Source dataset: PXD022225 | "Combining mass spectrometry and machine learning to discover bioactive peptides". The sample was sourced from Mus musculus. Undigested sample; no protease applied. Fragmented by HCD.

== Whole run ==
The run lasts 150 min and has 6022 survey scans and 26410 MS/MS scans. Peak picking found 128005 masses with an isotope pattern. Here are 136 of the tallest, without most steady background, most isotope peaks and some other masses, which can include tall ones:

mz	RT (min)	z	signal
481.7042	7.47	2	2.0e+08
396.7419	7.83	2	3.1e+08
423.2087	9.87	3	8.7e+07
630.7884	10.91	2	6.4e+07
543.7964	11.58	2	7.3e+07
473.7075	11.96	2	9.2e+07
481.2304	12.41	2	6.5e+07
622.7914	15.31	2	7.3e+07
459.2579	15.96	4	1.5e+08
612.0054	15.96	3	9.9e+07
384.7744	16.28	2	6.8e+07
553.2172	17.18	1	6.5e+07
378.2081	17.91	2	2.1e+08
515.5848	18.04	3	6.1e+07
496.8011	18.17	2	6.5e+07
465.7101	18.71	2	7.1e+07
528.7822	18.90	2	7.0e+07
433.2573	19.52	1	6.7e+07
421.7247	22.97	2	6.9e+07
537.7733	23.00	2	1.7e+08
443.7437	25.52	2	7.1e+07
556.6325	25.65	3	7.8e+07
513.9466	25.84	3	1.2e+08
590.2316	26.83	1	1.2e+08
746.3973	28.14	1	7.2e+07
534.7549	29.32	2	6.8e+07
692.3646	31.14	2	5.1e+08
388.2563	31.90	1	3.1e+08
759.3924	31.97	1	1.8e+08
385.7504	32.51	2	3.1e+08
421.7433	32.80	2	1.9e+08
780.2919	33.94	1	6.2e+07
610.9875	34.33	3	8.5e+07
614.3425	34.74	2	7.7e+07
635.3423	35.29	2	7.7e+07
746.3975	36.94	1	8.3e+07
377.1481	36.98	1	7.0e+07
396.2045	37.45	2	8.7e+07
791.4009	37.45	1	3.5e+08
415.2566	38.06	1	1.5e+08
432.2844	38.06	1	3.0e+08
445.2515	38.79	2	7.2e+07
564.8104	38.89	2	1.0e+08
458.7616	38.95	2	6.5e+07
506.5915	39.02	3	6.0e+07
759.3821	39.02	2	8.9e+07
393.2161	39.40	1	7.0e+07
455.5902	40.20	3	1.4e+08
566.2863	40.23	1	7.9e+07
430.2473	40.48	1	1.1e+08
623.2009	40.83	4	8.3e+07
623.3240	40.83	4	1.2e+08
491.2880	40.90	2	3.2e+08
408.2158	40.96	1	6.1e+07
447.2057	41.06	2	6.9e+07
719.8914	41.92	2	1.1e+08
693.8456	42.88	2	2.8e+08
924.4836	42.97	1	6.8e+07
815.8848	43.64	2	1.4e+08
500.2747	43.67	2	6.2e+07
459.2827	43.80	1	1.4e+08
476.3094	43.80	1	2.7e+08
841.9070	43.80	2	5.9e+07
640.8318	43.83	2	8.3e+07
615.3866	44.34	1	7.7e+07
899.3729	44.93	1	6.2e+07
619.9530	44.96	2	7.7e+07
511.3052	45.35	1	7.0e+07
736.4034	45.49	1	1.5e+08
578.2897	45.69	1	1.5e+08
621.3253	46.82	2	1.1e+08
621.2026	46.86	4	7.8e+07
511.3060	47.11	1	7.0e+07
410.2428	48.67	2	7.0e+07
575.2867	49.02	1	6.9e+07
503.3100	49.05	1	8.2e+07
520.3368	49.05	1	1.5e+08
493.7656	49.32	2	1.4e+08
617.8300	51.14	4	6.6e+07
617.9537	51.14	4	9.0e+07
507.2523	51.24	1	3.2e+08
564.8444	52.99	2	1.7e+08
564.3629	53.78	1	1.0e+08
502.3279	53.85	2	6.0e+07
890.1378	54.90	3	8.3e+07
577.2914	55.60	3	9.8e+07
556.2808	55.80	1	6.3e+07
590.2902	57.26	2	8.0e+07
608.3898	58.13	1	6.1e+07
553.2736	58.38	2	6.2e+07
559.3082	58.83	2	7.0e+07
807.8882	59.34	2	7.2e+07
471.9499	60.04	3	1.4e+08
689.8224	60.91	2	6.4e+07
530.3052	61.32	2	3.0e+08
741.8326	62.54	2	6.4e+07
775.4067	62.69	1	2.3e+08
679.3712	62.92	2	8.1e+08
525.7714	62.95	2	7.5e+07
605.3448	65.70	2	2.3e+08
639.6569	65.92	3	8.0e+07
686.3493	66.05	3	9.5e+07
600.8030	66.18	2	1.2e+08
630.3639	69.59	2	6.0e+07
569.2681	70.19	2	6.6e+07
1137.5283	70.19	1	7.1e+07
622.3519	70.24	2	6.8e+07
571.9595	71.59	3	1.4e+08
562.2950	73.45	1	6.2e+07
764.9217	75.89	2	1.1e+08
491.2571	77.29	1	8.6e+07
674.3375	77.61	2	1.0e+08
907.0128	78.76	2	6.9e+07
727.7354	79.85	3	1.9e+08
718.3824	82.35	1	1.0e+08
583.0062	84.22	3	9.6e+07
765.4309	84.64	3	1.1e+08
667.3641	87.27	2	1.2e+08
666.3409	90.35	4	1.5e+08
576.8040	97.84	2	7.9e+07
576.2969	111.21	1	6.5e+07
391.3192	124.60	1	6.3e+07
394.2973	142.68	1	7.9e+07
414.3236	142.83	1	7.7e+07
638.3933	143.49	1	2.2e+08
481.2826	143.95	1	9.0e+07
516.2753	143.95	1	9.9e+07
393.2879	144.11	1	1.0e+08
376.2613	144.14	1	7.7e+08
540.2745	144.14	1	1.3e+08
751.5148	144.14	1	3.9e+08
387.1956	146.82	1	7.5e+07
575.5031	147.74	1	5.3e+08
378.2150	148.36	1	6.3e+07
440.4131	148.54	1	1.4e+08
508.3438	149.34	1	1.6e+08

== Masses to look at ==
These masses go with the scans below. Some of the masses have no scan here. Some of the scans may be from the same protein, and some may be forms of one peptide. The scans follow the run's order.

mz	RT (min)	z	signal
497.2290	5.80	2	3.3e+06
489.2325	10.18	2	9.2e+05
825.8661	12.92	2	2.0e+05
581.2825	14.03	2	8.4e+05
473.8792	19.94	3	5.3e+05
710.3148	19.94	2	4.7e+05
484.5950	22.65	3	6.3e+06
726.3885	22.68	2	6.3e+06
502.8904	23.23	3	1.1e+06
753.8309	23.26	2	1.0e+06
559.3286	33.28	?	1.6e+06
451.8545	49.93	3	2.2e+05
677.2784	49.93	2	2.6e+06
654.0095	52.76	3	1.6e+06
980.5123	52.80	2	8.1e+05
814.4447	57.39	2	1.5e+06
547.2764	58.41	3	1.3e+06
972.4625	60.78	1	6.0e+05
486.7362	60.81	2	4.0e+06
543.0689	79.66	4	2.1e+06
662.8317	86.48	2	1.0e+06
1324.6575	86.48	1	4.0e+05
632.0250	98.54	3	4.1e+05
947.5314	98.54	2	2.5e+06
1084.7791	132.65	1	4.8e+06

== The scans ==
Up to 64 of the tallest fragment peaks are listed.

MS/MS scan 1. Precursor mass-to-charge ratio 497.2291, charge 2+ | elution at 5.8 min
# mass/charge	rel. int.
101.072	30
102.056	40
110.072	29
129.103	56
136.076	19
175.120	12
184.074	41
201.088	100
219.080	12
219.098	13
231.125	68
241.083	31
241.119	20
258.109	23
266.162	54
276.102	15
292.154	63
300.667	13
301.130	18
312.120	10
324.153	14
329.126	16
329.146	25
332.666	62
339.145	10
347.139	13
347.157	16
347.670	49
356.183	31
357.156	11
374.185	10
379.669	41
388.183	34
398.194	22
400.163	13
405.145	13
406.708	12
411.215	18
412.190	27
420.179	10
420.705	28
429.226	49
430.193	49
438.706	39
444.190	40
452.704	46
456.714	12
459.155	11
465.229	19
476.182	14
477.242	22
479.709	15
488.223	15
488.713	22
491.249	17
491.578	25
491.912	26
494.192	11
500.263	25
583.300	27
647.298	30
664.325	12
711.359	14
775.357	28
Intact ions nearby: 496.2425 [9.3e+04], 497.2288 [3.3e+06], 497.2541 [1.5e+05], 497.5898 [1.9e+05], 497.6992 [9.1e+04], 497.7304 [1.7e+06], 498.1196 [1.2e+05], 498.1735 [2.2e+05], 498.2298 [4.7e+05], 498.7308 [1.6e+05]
Peptide call: KHYAM(+15.99)QEA 99%
Fragment assignments: y2 +EA at 219.098, y3 +Q at 347.157, y4 +M(+15.99) at 494.192, b2 +KH at 266.162, b3 +Y at 429.226, b4 +A at 500.263, b5 +M(+15.99) at 647.298, b5++ at 324.153, b6 +Q at 775.357, b6++ at 388.183, b7++ +E at 452.704, y2-H2O at 201.088, y3-H2O at 329.146, y4-CH4SO at 430.193, y4-H2O at 476.182, b3-H2O at 411.215, b5-CH4SO at 583.300, b6-CH4SO at 711.359, b6-NH3++ at 379.669, b7-NH3++ at 444.190, prec-CH4SO++ at 465.229, prec-H2O++ at 488.223, prec-NH3++ at 488.713, int(AM(+15.99)Q) at 347.139, int(M(+15.99)QE) at 405.145, imm(Q) at 101.072, imm(E) at 102.056, imm(H) at 110.072, imm(Y) at 136.076

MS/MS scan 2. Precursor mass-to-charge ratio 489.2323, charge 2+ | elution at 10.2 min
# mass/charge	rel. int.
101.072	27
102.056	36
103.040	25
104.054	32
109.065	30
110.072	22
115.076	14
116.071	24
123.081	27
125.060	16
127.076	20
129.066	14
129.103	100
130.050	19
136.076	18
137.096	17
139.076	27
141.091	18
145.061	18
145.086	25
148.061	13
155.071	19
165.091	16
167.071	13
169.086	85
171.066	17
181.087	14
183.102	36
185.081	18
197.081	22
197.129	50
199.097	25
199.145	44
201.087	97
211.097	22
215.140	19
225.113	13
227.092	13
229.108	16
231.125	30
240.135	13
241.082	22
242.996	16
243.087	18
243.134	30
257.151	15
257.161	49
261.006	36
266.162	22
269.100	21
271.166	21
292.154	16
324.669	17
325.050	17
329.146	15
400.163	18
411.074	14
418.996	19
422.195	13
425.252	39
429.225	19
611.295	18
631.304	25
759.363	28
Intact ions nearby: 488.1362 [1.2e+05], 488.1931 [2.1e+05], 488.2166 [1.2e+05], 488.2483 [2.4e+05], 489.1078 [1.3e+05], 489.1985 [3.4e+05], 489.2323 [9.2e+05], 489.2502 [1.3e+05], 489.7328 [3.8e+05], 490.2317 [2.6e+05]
Compared with scan 1, this peptide measures about 15.99 Da lighter. The peaks in common include that scan's b2 and b3. Moved by the same mass: scan 1's b5 to 631.304, b6 to 759.363.
Peptide call: KHYAMQEA 85%
Fragment assignments: b2 +KH at 266.162, b3 +Y at 429.225, b5 +AM at 631.304, b6 +Q at 759.363, y2-H2O at 201.087, y3-H2O at 329.146, imm(Q) at 101.072, imm(E) at 102.056, imm(M) at 104.054, imm(H) at 110.072, imm(Y) at 136.076

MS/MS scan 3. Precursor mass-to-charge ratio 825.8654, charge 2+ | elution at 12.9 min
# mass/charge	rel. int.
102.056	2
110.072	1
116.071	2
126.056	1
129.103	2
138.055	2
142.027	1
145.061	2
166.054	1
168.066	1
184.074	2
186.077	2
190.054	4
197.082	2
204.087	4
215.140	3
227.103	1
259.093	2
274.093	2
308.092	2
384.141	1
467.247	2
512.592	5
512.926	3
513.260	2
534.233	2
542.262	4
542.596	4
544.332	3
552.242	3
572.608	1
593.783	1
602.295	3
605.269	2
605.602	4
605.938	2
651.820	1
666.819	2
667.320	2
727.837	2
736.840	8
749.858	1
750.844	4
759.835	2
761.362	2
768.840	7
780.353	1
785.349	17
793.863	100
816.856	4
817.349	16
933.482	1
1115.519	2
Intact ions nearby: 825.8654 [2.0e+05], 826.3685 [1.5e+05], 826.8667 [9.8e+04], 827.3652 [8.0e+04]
Peptide call: (+42.01)-M(+15.99)EEASGSAGNDRVRN 90%
Fragment assignments: y4 at 544.332, y12++ at 602.295, y13++ +E at 666.819, b1 +(+42.01)-M(+15.99) at 190.054, b14++ at 759.835, y11-NH3 at 1115.519, y12-NH3++ at 593.783, b3-CH4SO at 384.141, prec-CH4SO++ at 793.863, prec-H2O++ at 816.856, prec-NH3++ at 817.349, imm(E) at 102.056, y13++ isotope at 667.320

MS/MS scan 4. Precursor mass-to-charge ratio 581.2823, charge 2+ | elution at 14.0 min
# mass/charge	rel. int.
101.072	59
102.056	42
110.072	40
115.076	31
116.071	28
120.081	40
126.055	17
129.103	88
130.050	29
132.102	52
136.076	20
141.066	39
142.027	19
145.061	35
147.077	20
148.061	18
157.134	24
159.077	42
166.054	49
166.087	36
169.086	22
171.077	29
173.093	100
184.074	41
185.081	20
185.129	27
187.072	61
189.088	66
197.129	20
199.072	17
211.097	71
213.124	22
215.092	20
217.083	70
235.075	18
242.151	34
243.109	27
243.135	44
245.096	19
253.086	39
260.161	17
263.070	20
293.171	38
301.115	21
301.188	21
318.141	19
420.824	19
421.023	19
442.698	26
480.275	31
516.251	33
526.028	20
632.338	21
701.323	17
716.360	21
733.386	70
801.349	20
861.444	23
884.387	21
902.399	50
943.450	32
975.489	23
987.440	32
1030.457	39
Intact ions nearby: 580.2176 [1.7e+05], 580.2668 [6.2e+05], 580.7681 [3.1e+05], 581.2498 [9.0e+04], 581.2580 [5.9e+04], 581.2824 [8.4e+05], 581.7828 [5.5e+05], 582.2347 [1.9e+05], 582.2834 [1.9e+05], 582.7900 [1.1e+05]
Peptide call: ADNQTRDTQL 99%
Fragment assignments: y1 +L at 132.102, y2 +Q at 260.161, y5 +RDT at 632.338, y6 +T at 733.386, y7 +Q at 861.444, y8 +N at 975.489, b2 +AD at 187.072, b3 +N at 301.115, b7 at 801.349, b8 +T at 902.399, b9 +Q at 1030.457, y2-H2O at 242.151, y2-NH3 at 243.135, y6-NH3 at 716.360, b8-H2O at 884.387, b8-H2O++ at 442.698, a2 at 159.077, imm(Q) at 101.072

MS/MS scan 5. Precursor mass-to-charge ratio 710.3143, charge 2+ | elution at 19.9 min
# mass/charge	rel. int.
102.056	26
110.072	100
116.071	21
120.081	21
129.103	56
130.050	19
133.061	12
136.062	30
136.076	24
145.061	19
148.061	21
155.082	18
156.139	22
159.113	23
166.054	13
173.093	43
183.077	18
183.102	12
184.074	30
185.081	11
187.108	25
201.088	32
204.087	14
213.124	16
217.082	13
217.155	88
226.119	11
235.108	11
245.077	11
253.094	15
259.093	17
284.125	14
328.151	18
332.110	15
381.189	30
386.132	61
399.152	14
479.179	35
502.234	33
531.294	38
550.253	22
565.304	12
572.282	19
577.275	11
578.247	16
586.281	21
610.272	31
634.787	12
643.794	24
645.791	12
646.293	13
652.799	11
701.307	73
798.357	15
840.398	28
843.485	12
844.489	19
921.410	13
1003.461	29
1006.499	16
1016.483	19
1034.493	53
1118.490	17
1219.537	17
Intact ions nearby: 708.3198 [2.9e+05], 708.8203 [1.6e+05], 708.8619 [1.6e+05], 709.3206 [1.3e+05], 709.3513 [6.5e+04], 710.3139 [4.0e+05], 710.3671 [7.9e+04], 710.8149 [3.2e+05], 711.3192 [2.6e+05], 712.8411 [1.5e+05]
Peptide call: EATDYGRQLHDD 99%
Fragment assignments: y3 +HDD at 386.132, y7 at 840.398, y8 +Y at 1003.461, y8++ at 502.234, y9 +D at 1118.490, y10 +T at 1219.537, y10++ at 610.272, y11++ +A at 645.791, b2 +EA at 201.088, b8 at 921.410, b9 +L at 1034.493, b10++ +H at 586.281, b11++ +D at 643.794, b2-H2O at 183.077, b3-H2O at 284.125, b4-H2O at 399.152, b9-H2O at 1016.483, b10-H2O++ at 577.275, b11-H2O++ at 634.787, a1 at 102.056, a2 at 173.093, a9 at 1006.499, prec-H2O++ at 701.307, int(TD) at 217.082, int(HD) at 253.094, imm(H) at 110.072, imm(Y) at 136.076, y11++ isotope at 646.293

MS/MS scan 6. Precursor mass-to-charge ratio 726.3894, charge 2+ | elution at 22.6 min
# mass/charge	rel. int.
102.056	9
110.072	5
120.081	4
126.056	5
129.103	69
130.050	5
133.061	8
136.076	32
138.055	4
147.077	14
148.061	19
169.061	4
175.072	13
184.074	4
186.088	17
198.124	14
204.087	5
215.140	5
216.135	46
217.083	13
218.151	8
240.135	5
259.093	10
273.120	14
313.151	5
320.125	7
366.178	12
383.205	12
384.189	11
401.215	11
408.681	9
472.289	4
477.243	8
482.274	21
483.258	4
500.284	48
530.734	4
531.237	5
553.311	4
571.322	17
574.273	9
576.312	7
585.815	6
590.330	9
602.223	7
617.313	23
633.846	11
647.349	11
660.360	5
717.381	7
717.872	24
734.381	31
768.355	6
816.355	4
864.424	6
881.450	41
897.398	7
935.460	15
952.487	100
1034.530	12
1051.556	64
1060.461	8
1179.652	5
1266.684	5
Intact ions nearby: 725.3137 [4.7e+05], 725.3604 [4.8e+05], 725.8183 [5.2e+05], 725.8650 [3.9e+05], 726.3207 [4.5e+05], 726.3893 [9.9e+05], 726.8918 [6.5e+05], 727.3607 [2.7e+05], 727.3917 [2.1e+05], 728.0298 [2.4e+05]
Peptide call: ANSKVAFSAVRSTN 99%
Fragment assignments: y1 +N at 133.061, y4 +RST at 477.243, y5 +V at 576.312, y6 +A at 647.349, y7 +S at 734.381, y8 +F at 881.450, y9 +A at 952.487, y10 +V at 1051.556, y11 +K at 1179.652, y11++ at 590.330, y12 +S at 1266.684, y12++ at 633.846, b2 +AN at 186.088, b3 +S at 273.120, b4 +K at 401.215, b5 +V at 500.284, b6 +A at 571.322, b13++ at 660.360, y2-NH3 at 217.083, y8-NH3 at 864.424, y9-NH3 at 935.460, y10-NH3 at 1034.530, b2-NH3 at 169.061, b4-H2O at 383.205, b4-NH3 at 384.189, b5-H2O at 482.274, b5-NH3 at 483.258, b6-H2O at 553.311, a5 at 472.289, prec-H2O++ at 717.381, prec-NH3++ at 717.872, int(SK-H2O) at 198.124, int(SK) at 216.135, imm(F) at 120.081

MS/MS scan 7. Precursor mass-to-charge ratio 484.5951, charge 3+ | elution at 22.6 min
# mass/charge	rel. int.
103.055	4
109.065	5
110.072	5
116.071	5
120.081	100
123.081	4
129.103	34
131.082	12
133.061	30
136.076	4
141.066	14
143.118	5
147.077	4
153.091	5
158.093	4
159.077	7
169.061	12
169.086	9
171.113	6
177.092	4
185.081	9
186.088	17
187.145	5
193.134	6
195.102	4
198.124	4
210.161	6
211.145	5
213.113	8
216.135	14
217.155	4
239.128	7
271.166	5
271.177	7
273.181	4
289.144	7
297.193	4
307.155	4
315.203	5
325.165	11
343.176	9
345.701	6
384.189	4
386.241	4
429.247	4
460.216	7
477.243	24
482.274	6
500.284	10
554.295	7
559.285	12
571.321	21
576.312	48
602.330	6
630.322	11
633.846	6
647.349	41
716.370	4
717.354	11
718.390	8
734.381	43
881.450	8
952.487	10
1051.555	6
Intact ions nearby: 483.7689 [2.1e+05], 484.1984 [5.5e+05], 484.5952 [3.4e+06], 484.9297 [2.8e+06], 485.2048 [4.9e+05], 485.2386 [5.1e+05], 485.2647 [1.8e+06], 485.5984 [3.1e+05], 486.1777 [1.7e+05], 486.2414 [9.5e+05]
The same neutral mass as scan 6, at another charge and at about the same time. Recurring here: scan 6's y4, y5, y6, y7, y8, y9, y10 and y12++.
Peptide call: ANSKVAFSAVRSTN 99%
Fragment assignments: y1 +N at 133.061, y4 +RST at 477.243, y4++ at 239.128, y5 +V at 576.312, y6 +A at 647.349, y7 +S at 734.381, y8 +F at 881.450, y9 +A at 952.487, y10 +V at 1051.555, y12++ +SK at 633.846, b2 +AN at 186.088, b5 +SKV at 500.284, b6 +A at 571.321, b7 +F at 718.390, y4-NH3 at 460.216, y5-NH3 at 559.285, y6-NH3 at 630.322, y7-H2O at 716.370, y7-NH3 at 717.354, b2-NH3 at 169.061, b4-NH3 at 384.189, b5-H2O at 482.274, b6-NH3 at 554.295, a2 at 158.093, int(SA-CO) at 131.082, int(SA-H2O) at 141.066, int(VA-CO) at 143.118, int(SA) at 159.077, int(VA) at 171.113, int(SK-H2O) at 198.124, int(SK) at 216.135, int(SKV-H2O) at 297.193, int(SKV) at 315.203, int(SKVA) at 386.241, int(NSKV) at 429.247, imm(F) at 120.081

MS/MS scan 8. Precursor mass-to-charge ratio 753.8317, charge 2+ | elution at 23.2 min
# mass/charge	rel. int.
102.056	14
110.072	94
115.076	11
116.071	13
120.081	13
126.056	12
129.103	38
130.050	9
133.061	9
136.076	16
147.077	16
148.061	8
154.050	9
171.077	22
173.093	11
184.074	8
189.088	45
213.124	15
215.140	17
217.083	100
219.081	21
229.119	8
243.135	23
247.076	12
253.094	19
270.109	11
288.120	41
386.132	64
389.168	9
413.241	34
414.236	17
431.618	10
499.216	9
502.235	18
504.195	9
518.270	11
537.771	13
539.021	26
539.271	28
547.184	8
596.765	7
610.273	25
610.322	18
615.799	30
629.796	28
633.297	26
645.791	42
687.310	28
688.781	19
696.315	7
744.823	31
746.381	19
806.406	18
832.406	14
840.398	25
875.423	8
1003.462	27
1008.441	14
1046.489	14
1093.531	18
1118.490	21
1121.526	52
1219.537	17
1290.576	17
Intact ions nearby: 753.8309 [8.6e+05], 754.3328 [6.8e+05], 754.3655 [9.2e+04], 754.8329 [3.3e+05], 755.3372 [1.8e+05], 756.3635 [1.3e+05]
Against scan 5, this peptide measures about 87.03 Da heavier. Recurring here: that scan's y3, y7, y8, y8++, y9, y10, y10++ and y11++. Shifted by that mass, divided by the ion's charge: scan 5's b2 to 288.120 (b3 here), b8 to 1008.441 (b9 here), b9 to 1121.526 (b10 here), b10++ to 629.796 (b11++ here), b11++ to 687.310 (b12++ here).
Peptide call: SEATDYGRQLHDD 99%
Fragment assignments: y3 +HDD at 386.132, y4 +L at 499.216, y7 +GRQ at 840.398, y8 +Y at 1003.462, y8++ at 502.235, y9 +D at 1118.490, y10 +T at 1219.537, y10++ at 610.273, y11 +A at 1290.576, y11++ at 645.791, b2 +SE at 217.083, b3 +A at 288.120, b4 +T at 389.168, b5 +D at 504.195, b9 at 1008.441, b10 +L at 1121.526, b11++ +H at 629.796, b12++ +D at 687.310, b3-H2O at 270.109, a2 at 189.088, a10 at 1093.531, prec-H2O++ at 744.823, int(AT) at 173.093, int(HD) at 253.094, imm(E) at 102.056, imm(H) at 110.072, imm(Y) at 136.076

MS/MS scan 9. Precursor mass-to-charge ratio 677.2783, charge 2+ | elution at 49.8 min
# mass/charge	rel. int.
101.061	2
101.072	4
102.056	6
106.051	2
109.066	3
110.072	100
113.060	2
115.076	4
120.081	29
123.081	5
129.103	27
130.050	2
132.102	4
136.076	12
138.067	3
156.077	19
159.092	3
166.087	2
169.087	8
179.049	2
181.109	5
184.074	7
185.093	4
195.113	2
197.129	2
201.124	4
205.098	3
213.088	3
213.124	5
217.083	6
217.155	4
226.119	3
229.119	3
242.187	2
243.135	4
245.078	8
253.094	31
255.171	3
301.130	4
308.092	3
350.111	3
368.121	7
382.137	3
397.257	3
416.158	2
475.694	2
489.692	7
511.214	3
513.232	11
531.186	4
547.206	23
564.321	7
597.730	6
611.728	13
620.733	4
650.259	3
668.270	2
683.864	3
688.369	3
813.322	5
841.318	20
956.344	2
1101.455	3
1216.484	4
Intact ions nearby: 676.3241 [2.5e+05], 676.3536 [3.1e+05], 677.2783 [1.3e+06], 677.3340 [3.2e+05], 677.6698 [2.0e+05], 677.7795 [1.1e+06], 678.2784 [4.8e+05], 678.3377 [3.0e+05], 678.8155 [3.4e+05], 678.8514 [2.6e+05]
Peptide call: HDDYFYHDEL 99%
Fragment assignments: y1 +L at 132.102, y4 +HDE at 513.232, y8 at 1101.455, y9 +D at 1216.484, b2 +HD at 253.094, b3 +D at 368.121, b4 +Y at 531.186, b6 +FY at 841.318, b7++ +H at 489.692, b8++ +D at 547.206, b9++ +E at 611.728, y2-H2O at 243.135, b3-H2O at 350.111, a6 at 813.322, prec-H2O++ at 668.270, int(DE-CO) at 217.083, int(DE) at 245.078, int(YH) at 301.130, int(HDE) at 382.137, int(YHD) at 416.158, imm(E) at 102.056, imm(H) at 110.072, imm(F) at 120.081, imm(Y) at 136.076

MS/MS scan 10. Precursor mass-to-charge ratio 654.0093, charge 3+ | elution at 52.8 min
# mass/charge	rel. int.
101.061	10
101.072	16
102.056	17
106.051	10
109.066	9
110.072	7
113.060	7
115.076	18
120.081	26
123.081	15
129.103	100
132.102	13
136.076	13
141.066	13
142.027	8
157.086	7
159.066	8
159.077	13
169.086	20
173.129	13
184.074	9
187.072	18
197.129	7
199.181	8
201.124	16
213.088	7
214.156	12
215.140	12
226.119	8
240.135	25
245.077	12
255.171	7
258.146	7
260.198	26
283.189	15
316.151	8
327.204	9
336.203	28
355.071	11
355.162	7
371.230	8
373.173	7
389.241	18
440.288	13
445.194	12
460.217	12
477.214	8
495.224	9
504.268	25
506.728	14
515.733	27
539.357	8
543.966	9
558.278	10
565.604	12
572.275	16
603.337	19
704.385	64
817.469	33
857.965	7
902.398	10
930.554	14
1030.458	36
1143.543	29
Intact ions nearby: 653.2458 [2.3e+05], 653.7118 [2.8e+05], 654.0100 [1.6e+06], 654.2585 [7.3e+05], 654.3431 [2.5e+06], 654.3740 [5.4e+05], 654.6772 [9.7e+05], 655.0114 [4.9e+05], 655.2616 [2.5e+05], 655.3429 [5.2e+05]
Relative to scan 4, this peptide measures about 798.46 Da heavier. Recurring here: that scan's b2, b8, b9 and y1.
Peptide call: ADNQTRDTQLITVDEKL 99%
Fragment assignments: y1 +L at 132.102, y2 +K at 260.198, y3 +E at 389.241, y4 +D at 504.268, y5 +V at 603.337, y6 +T at 704.385, y7 +I at 817.469, y8 +L at 930.554, b2 +AD at 187.072, b8 at 902.398, b9 +Q at 1030.458, b9++ at 515.733, b10 +L at 1143.543, b10++ at 572.275, y3-H2O at 371.230, b9-H2O++ at 506.728, a2 at 159.077, int(TVD) at 316.151, int(DEK-H2O) at 355.162, int(DEK) at 373.173, int(TVDE) at 445.194, imm(Q) at 101.072, imm(E) at 102.056

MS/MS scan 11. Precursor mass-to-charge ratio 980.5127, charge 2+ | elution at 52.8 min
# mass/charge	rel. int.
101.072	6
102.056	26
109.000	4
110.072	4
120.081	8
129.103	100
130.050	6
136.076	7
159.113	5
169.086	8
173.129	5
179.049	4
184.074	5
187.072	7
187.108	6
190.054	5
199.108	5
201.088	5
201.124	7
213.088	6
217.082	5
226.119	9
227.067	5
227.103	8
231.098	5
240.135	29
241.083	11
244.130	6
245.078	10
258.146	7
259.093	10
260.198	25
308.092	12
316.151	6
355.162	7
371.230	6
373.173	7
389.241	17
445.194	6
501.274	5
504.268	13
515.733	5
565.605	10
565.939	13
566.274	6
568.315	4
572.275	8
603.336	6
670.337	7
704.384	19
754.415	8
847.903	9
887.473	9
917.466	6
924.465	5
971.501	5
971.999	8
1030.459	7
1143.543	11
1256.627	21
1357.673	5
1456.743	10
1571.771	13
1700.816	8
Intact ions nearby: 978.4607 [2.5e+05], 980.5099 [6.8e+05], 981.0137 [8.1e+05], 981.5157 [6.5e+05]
The same neutral mass as scan 10, at another charge and at about the same time. The peaks in common include scan 10's b9++, b10, b10++, y2, y3, y4, y5 and y6.
Peptide call: ADNQTRDTQLITVDEKL 99%
Fragment assignments: y2 +KL at 260.198, y3 +E at 389.241, y4 +D at 504.268, y5 +V at 603.336, y6 +T at 704.384, y15++ at 887.473, b2 +AD at 187.072, b9 at 1030.459, b9++ at 515.733, b10 +L at 1143.543, b10++ at 572.275, b11 +I at 1256.627, b12 +T at 1357.673, b13 +V at 1456.743, b14 +D at 1571.771, b15 +E at 1700.816, y3-H2O at 371.230, b12-H2O++ at 670.337, prec-H2O++ at 971.501, prec-NH3++ at 971.999, int(TVD) at 316.151, int(DEK-H2O) at 355.162, int(DEK) at 373.173, int(TVDE) at 445.194, imm(Q) at 101.072, imm(E) at 102.056

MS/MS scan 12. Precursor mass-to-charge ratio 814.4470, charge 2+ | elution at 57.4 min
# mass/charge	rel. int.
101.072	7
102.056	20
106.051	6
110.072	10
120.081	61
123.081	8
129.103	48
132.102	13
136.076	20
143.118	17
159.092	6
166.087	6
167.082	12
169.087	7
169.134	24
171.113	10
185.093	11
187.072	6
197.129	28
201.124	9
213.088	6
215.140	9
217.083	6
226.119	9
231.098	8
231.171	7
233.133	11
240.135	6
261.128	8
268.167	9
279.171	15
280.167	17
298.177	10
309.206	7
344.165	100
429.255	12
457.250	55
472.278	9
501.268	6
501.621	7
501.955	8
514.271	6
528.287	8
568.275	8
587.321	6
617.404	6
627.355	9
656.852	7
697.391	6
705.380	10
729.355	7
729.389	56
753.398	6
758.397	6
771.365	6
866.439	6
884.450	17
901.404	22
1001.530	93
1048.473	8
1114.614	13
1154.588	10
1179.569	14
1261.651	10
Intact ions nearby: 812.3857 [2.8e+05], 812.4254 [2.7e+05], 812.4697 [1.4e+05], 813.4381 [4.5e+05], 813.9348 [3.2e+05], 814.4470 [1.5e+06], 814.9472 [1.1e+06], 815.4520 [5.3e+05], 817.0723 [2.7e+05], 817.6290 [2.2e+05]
Peptide call: AVPVM(+15.99)IPAQSKDGSIV 90%
Fragment assignments: y2 +IV at 231.171, y7 at 705.380, y10 +PAQ at 1001.530, y10++ at 501.268, y11 +I at 1114.614, y12 +M(+15.99) at 1261.651, y14++ +PV at 729.389, b2 +AV at 171.113, b3 +P at 268.167, b5 +VM(+15.99) at 514.271, b6 +I at 627.355, y14-CH4SO++ at 697.391, a2 at 143.118, int(PVM(+15.99)) at 344.165, int(PVM(+15.99)I) at 457.250, imm(Q) at 101.072

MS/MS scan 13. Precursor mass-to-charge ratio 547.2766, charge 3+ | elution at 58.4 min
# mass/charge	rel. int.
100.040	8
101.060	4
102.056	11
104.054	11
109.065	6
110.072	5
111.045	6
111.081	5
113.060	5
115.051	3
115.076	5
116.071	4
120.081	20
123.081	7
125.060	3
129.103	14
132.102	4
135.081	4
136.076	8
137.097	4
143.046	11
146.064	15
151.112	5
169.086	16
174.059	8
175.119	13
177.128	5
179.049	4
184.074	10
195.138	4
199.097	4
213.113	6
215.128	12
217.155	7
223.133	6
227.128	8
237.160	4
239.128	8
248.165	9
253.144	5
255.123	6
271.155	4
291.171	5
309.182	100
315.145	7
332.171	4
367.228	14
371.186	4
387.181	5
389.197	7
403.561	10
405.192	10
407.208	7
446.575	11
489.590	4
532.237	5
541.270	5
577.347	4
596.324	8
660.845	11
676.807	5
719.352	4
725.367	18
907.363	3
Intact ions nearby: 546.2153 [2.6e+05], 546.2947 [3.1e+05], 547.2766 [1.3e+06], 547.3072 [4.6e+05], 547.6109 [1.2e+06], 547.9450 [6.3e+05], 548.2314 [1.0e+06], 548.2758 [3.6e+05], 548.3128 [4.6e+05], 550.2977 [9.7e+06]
Peptide call: (+42.01)-MEEGFRDRAAFIR 90%
Fragment assignments: y1 +R at 175.119, y5 at 577.347, y6++ +R at 367.228, y10+++ at 403.561, y11+++ +E at 446.575, y12+++ +E at 489.590, b1 +(+42.01)-M at 174.059, b7 at 907.363, b8++ +R at 532.237, b11++ +AAF at 676.807, y10-NH3++ at 596.324, y11-NH3++ at 660.845, y12-NH3++ at 725.367, a1 at 146.064, prec-H2O+++ at 541.270, imm(E) at 102.056, imm(M) at 104.054, imm(F) at 120.081

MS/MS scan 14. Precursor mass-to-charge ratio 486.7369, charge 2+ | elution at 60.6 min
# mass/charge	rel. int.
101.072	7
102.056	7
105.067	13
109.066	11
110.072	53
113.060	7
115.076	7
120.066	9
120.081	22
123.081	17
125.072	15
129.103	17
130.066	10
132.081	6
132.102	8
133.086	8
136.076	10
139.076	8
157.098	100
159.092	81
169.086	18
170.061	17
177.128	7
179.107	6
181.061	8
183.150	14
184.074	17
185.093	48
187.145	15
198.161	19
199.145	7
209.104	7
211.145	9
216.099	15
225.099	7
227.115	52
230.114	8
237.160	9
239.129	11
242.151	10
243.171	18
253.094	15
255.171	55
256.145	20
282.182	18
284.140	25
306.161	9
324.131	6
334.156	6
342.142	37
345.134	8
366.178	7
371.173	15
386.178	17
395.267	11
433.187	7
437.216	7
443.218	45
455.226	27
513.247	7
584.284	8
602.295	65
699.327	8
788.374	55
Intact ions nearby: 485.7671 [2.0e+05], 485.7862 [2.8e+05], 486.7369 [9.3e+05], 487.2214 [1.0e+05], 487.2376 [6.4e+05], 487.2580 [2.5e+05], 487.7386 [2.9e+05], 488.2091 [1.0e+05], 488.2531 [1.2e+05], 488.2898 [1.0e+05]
Peptide call: SPWFIDHA 99%
Fragment assignments: y2 +HA at 227.115, y3 +D at 342.142, y4 +I at 455.226, y5 +F at 602.295, y6 +W at 788.374, y7++ +P at 443.218, b2 +SP at 185.093, b3 +W at 371.173, y2-H2O at 209.104, y3-H2O at 324.131, y4-H2O at 437.216, y5-H2O at 584.284, a2 at 157.098, int(DH-CO) at 225.099, int(DH) at 253.094, int(PW-CO) at 256.145, int(PW) at 284.140, int(WF-CO) at 306.161, int(WF) at 334.156, int(IDH) at 366.178, int(FIDH) at 513.247, imm(H) at 110.072, imm(F) at 120.081, imm(W) at 159.092

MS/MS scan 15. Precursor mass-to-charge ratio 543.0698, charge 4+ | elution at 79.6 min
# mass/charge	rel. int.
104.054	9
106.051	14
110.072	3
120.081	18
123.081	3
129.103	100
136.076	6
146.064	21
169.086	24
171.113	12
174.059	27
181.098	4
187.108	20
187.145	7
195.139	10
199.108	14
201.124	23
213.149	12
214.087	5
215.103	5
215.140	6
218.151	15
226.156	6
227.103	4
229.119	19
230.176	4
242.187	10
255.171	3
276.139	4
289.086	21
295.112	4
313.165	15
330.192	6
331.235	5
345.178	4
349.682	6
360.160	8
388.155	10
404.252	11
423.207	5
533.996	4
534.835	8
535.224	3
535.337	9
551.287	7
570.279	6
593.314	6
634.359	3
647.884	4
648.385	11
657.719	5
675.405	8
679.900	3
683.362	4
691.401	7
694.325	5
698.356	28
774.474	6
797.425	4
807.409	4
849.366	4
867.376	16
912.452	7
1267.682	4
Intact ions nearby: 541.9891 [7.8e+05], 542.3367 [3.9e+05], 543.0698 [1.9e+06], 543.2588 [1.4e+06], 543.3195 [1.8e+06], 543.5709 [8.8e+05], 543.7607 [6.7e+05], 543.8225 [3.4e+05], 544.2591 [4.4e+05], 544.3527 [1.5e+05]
Peptide call: PTLEELKVEEVKVSSAVLKA 99%
Fragment assignments: y2 +KA at 218.151, y3 +L at 331.235, y7 at 675.405, y8 +V at 774.474, y13++ at 679.900, y15+++ +LK at 533.996, y18+++ +LEE at 657.719, y19+++ +T at 691.401, b2 +PT at 199.108, b5 +LEE at 570.279, b6 +L at 683.362, b11 at 1267.682, y2-NH3 at 201.124, b2-H2O at 181.098, a2 at 171.113

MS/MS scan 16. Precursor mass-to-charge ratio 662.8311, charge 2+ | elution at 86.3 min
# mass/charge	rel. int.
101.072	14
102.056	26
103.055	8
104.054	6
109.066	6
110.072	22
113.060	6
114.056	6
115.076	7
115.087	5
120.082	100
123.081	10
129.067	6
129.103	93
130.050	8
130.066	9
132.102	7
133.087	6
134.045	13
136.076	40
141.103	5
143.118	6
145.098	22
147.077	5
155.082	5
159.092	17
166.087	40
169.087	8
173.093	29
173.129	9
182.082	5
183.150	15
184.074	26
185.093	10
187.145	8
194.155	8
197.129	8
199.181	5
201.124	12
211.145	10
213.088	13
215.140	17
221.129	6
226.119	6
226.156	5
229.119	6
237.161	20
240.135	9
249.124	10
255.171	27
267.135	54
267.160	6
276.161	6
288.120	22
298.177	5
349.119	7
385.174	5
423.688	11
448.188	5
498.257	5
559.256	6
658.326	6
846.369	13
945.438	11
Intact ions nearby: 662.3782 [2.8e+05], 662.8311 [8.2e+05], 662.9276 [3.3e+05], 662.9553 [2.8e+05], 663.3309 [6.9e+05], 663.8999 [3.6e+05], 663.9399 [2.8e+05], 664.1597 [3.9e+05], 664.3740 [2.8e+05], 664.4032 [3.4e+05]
Peptide call: TADPLSNM(+15.99)VLTF 99%
Fragment assignments: y1 +F at 166.087, y2 +T at 267.135, b2 +TA at 173.093, b3 +D at 288.120, b4 +P at 385.174, b5 +L at 498.257, b8 +SNM(+15.99) at 846.369, b9 +V at 945.438, y2-H2O at 249.124, b2-H2O at 155.082, a2 at 145.098, int(PLS) at 298.177, int(SNM(+15.99)) at 349.119, int(SNM(+15.99)V) at 448.188, int(PLSNM(+15.99)) at 559.256, int(PLSNM(+15.99)V) at 658.326, imm(M) at 104.054, imm(F) at 120.082

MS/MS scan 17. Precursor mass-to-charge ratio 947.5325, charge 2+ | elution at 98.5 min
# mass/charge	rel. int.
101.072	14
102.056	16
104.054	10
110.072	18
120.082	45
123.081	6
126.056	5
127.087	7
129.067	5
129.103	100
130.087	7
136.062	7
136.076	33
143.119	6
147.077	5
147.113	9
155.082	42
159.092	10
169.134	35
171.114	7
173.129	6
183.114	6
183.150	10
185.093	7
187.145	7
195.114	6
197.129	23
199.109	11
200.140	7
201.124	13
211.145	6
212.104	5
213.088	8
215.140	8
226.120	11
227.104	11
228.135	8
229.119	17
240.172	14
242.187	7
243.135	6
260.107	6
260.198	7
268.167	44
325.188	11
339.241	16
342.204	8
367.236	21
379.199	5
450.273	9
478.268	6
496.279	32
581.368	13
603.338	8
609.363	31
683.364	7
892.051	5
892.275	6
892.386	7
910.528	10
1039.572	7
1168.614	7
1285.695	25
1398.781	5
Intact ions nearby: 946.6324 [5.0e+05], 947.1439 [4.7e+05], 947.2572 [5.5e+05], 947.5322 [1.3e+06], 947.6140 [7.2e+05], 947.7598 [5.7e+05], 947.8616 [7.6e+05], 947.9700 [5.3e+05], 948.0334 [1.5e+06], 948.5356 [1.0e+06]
Peptide call: PGIVELPTLEELKVEEV 90%
Fragment assignments: y5 at 603.338, y11 at 1285.695, y12 +L at 1398.781, b2 +PG at 155.082, b3 +I at 268.167, b4 +V at 367.236, b5 +E at 496.279, b6 +L at 609.363, y2-H2O at 229.119, b5-H2O at 478.268, a2 at 127.087, a3 at 240.172, a4 at 339.241, a6 at 581.368, int(IVE) at 342.204, int(PTLEEL) at 683.364, imm(E) at 102.056

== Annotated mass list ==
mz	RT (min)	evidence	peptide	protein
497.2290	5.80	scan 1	KHYAM(+15.99)QEA	Rcn2
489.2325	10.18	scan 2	KHYAMQEA	Rcn2
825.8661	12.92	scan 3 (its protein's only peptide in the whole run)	(+42.01)-M(+15.99)EEASGSAGNDRVRN	Vamp8 (rests on one peptide)
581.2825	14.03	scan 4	ADNQTRDTQL	Ndufs4
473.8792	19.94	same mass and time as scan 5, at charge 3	EATDYGRQLHDD	Rcn2
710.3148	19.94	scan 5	EATDYGRQLHDD	Rcn2
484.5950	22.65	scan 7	ANSKVAFSAVRSTN	Cbln4
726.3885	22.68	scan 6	ANSKVAFSAVRSTN	Cbln4
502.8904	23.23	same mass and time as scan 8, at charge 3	SEATDYGRQLHDD	Rcn2
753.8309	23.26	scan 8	SEATDYGRQLHDD	Rcn2
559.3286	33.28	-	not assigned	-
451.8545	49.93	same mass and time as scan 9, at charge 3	HDDYFYHDEL	Rcn2
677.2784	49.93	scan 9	HDDYFYHDEL	Rcn2
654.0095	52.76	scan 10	ADNQTRDTQLITVDEKL	Ndufs4
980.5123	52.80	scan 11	ADNQTRDTQLITVDEKL	Ndufs4
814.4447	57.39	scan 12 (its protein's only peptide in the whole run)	AVPVM(+15.99)IPAQSKDGSIV	Cxadr (rests on one peptide)
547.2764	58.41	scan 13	(+42.01)-MEEGFRDRAAFIR	Sv2a
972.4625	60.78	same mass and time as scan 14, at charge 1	SPWFIDHA	Ctsf
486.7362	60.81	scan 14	SPWFIDHA	Ctsf
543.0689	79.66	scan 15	PTLEELKVEEVKVSSAVLKA	Ndufa8
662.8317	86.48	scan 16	TADPLSNM(+15.99)VLTF	Ndufs4
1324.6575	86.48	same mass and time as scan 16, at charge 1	TADPLSNM(+15.99)VLTF	Ndufs4
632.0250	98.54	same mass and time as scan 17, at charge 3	PGIVELPTLEELKVEEV	Ndufa8
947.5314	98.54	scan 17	PGIVELPTLEELKVEEV	Ndufa8
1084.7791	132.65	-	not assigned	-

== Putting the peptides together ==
- Scans 1, 2, 5, 8 and 9: 4 peptides of Reticulocalbin-2 (Rcn2, Q8BP92). These scans cover residues 98-105 and 301-320 of its 320 residues.
- Scans 4, 10, 11 and 16: 3 peptides of NADH dehydrogenase [ubiquinone] iron-sulfur protein 4, mitochondrial (Ndufs4, Q9CXZ1). These scans cover residues 43-59 and 117-128 of its 175 residues.
- Scans 15 and 17: 2 peptides of NADH dehydrogenase [ubiquinone] 1 alpha subcomplex subunit 8 (Ndufa8, Q9DCJ5). These scans cover residues 2-27 of its 172 residues.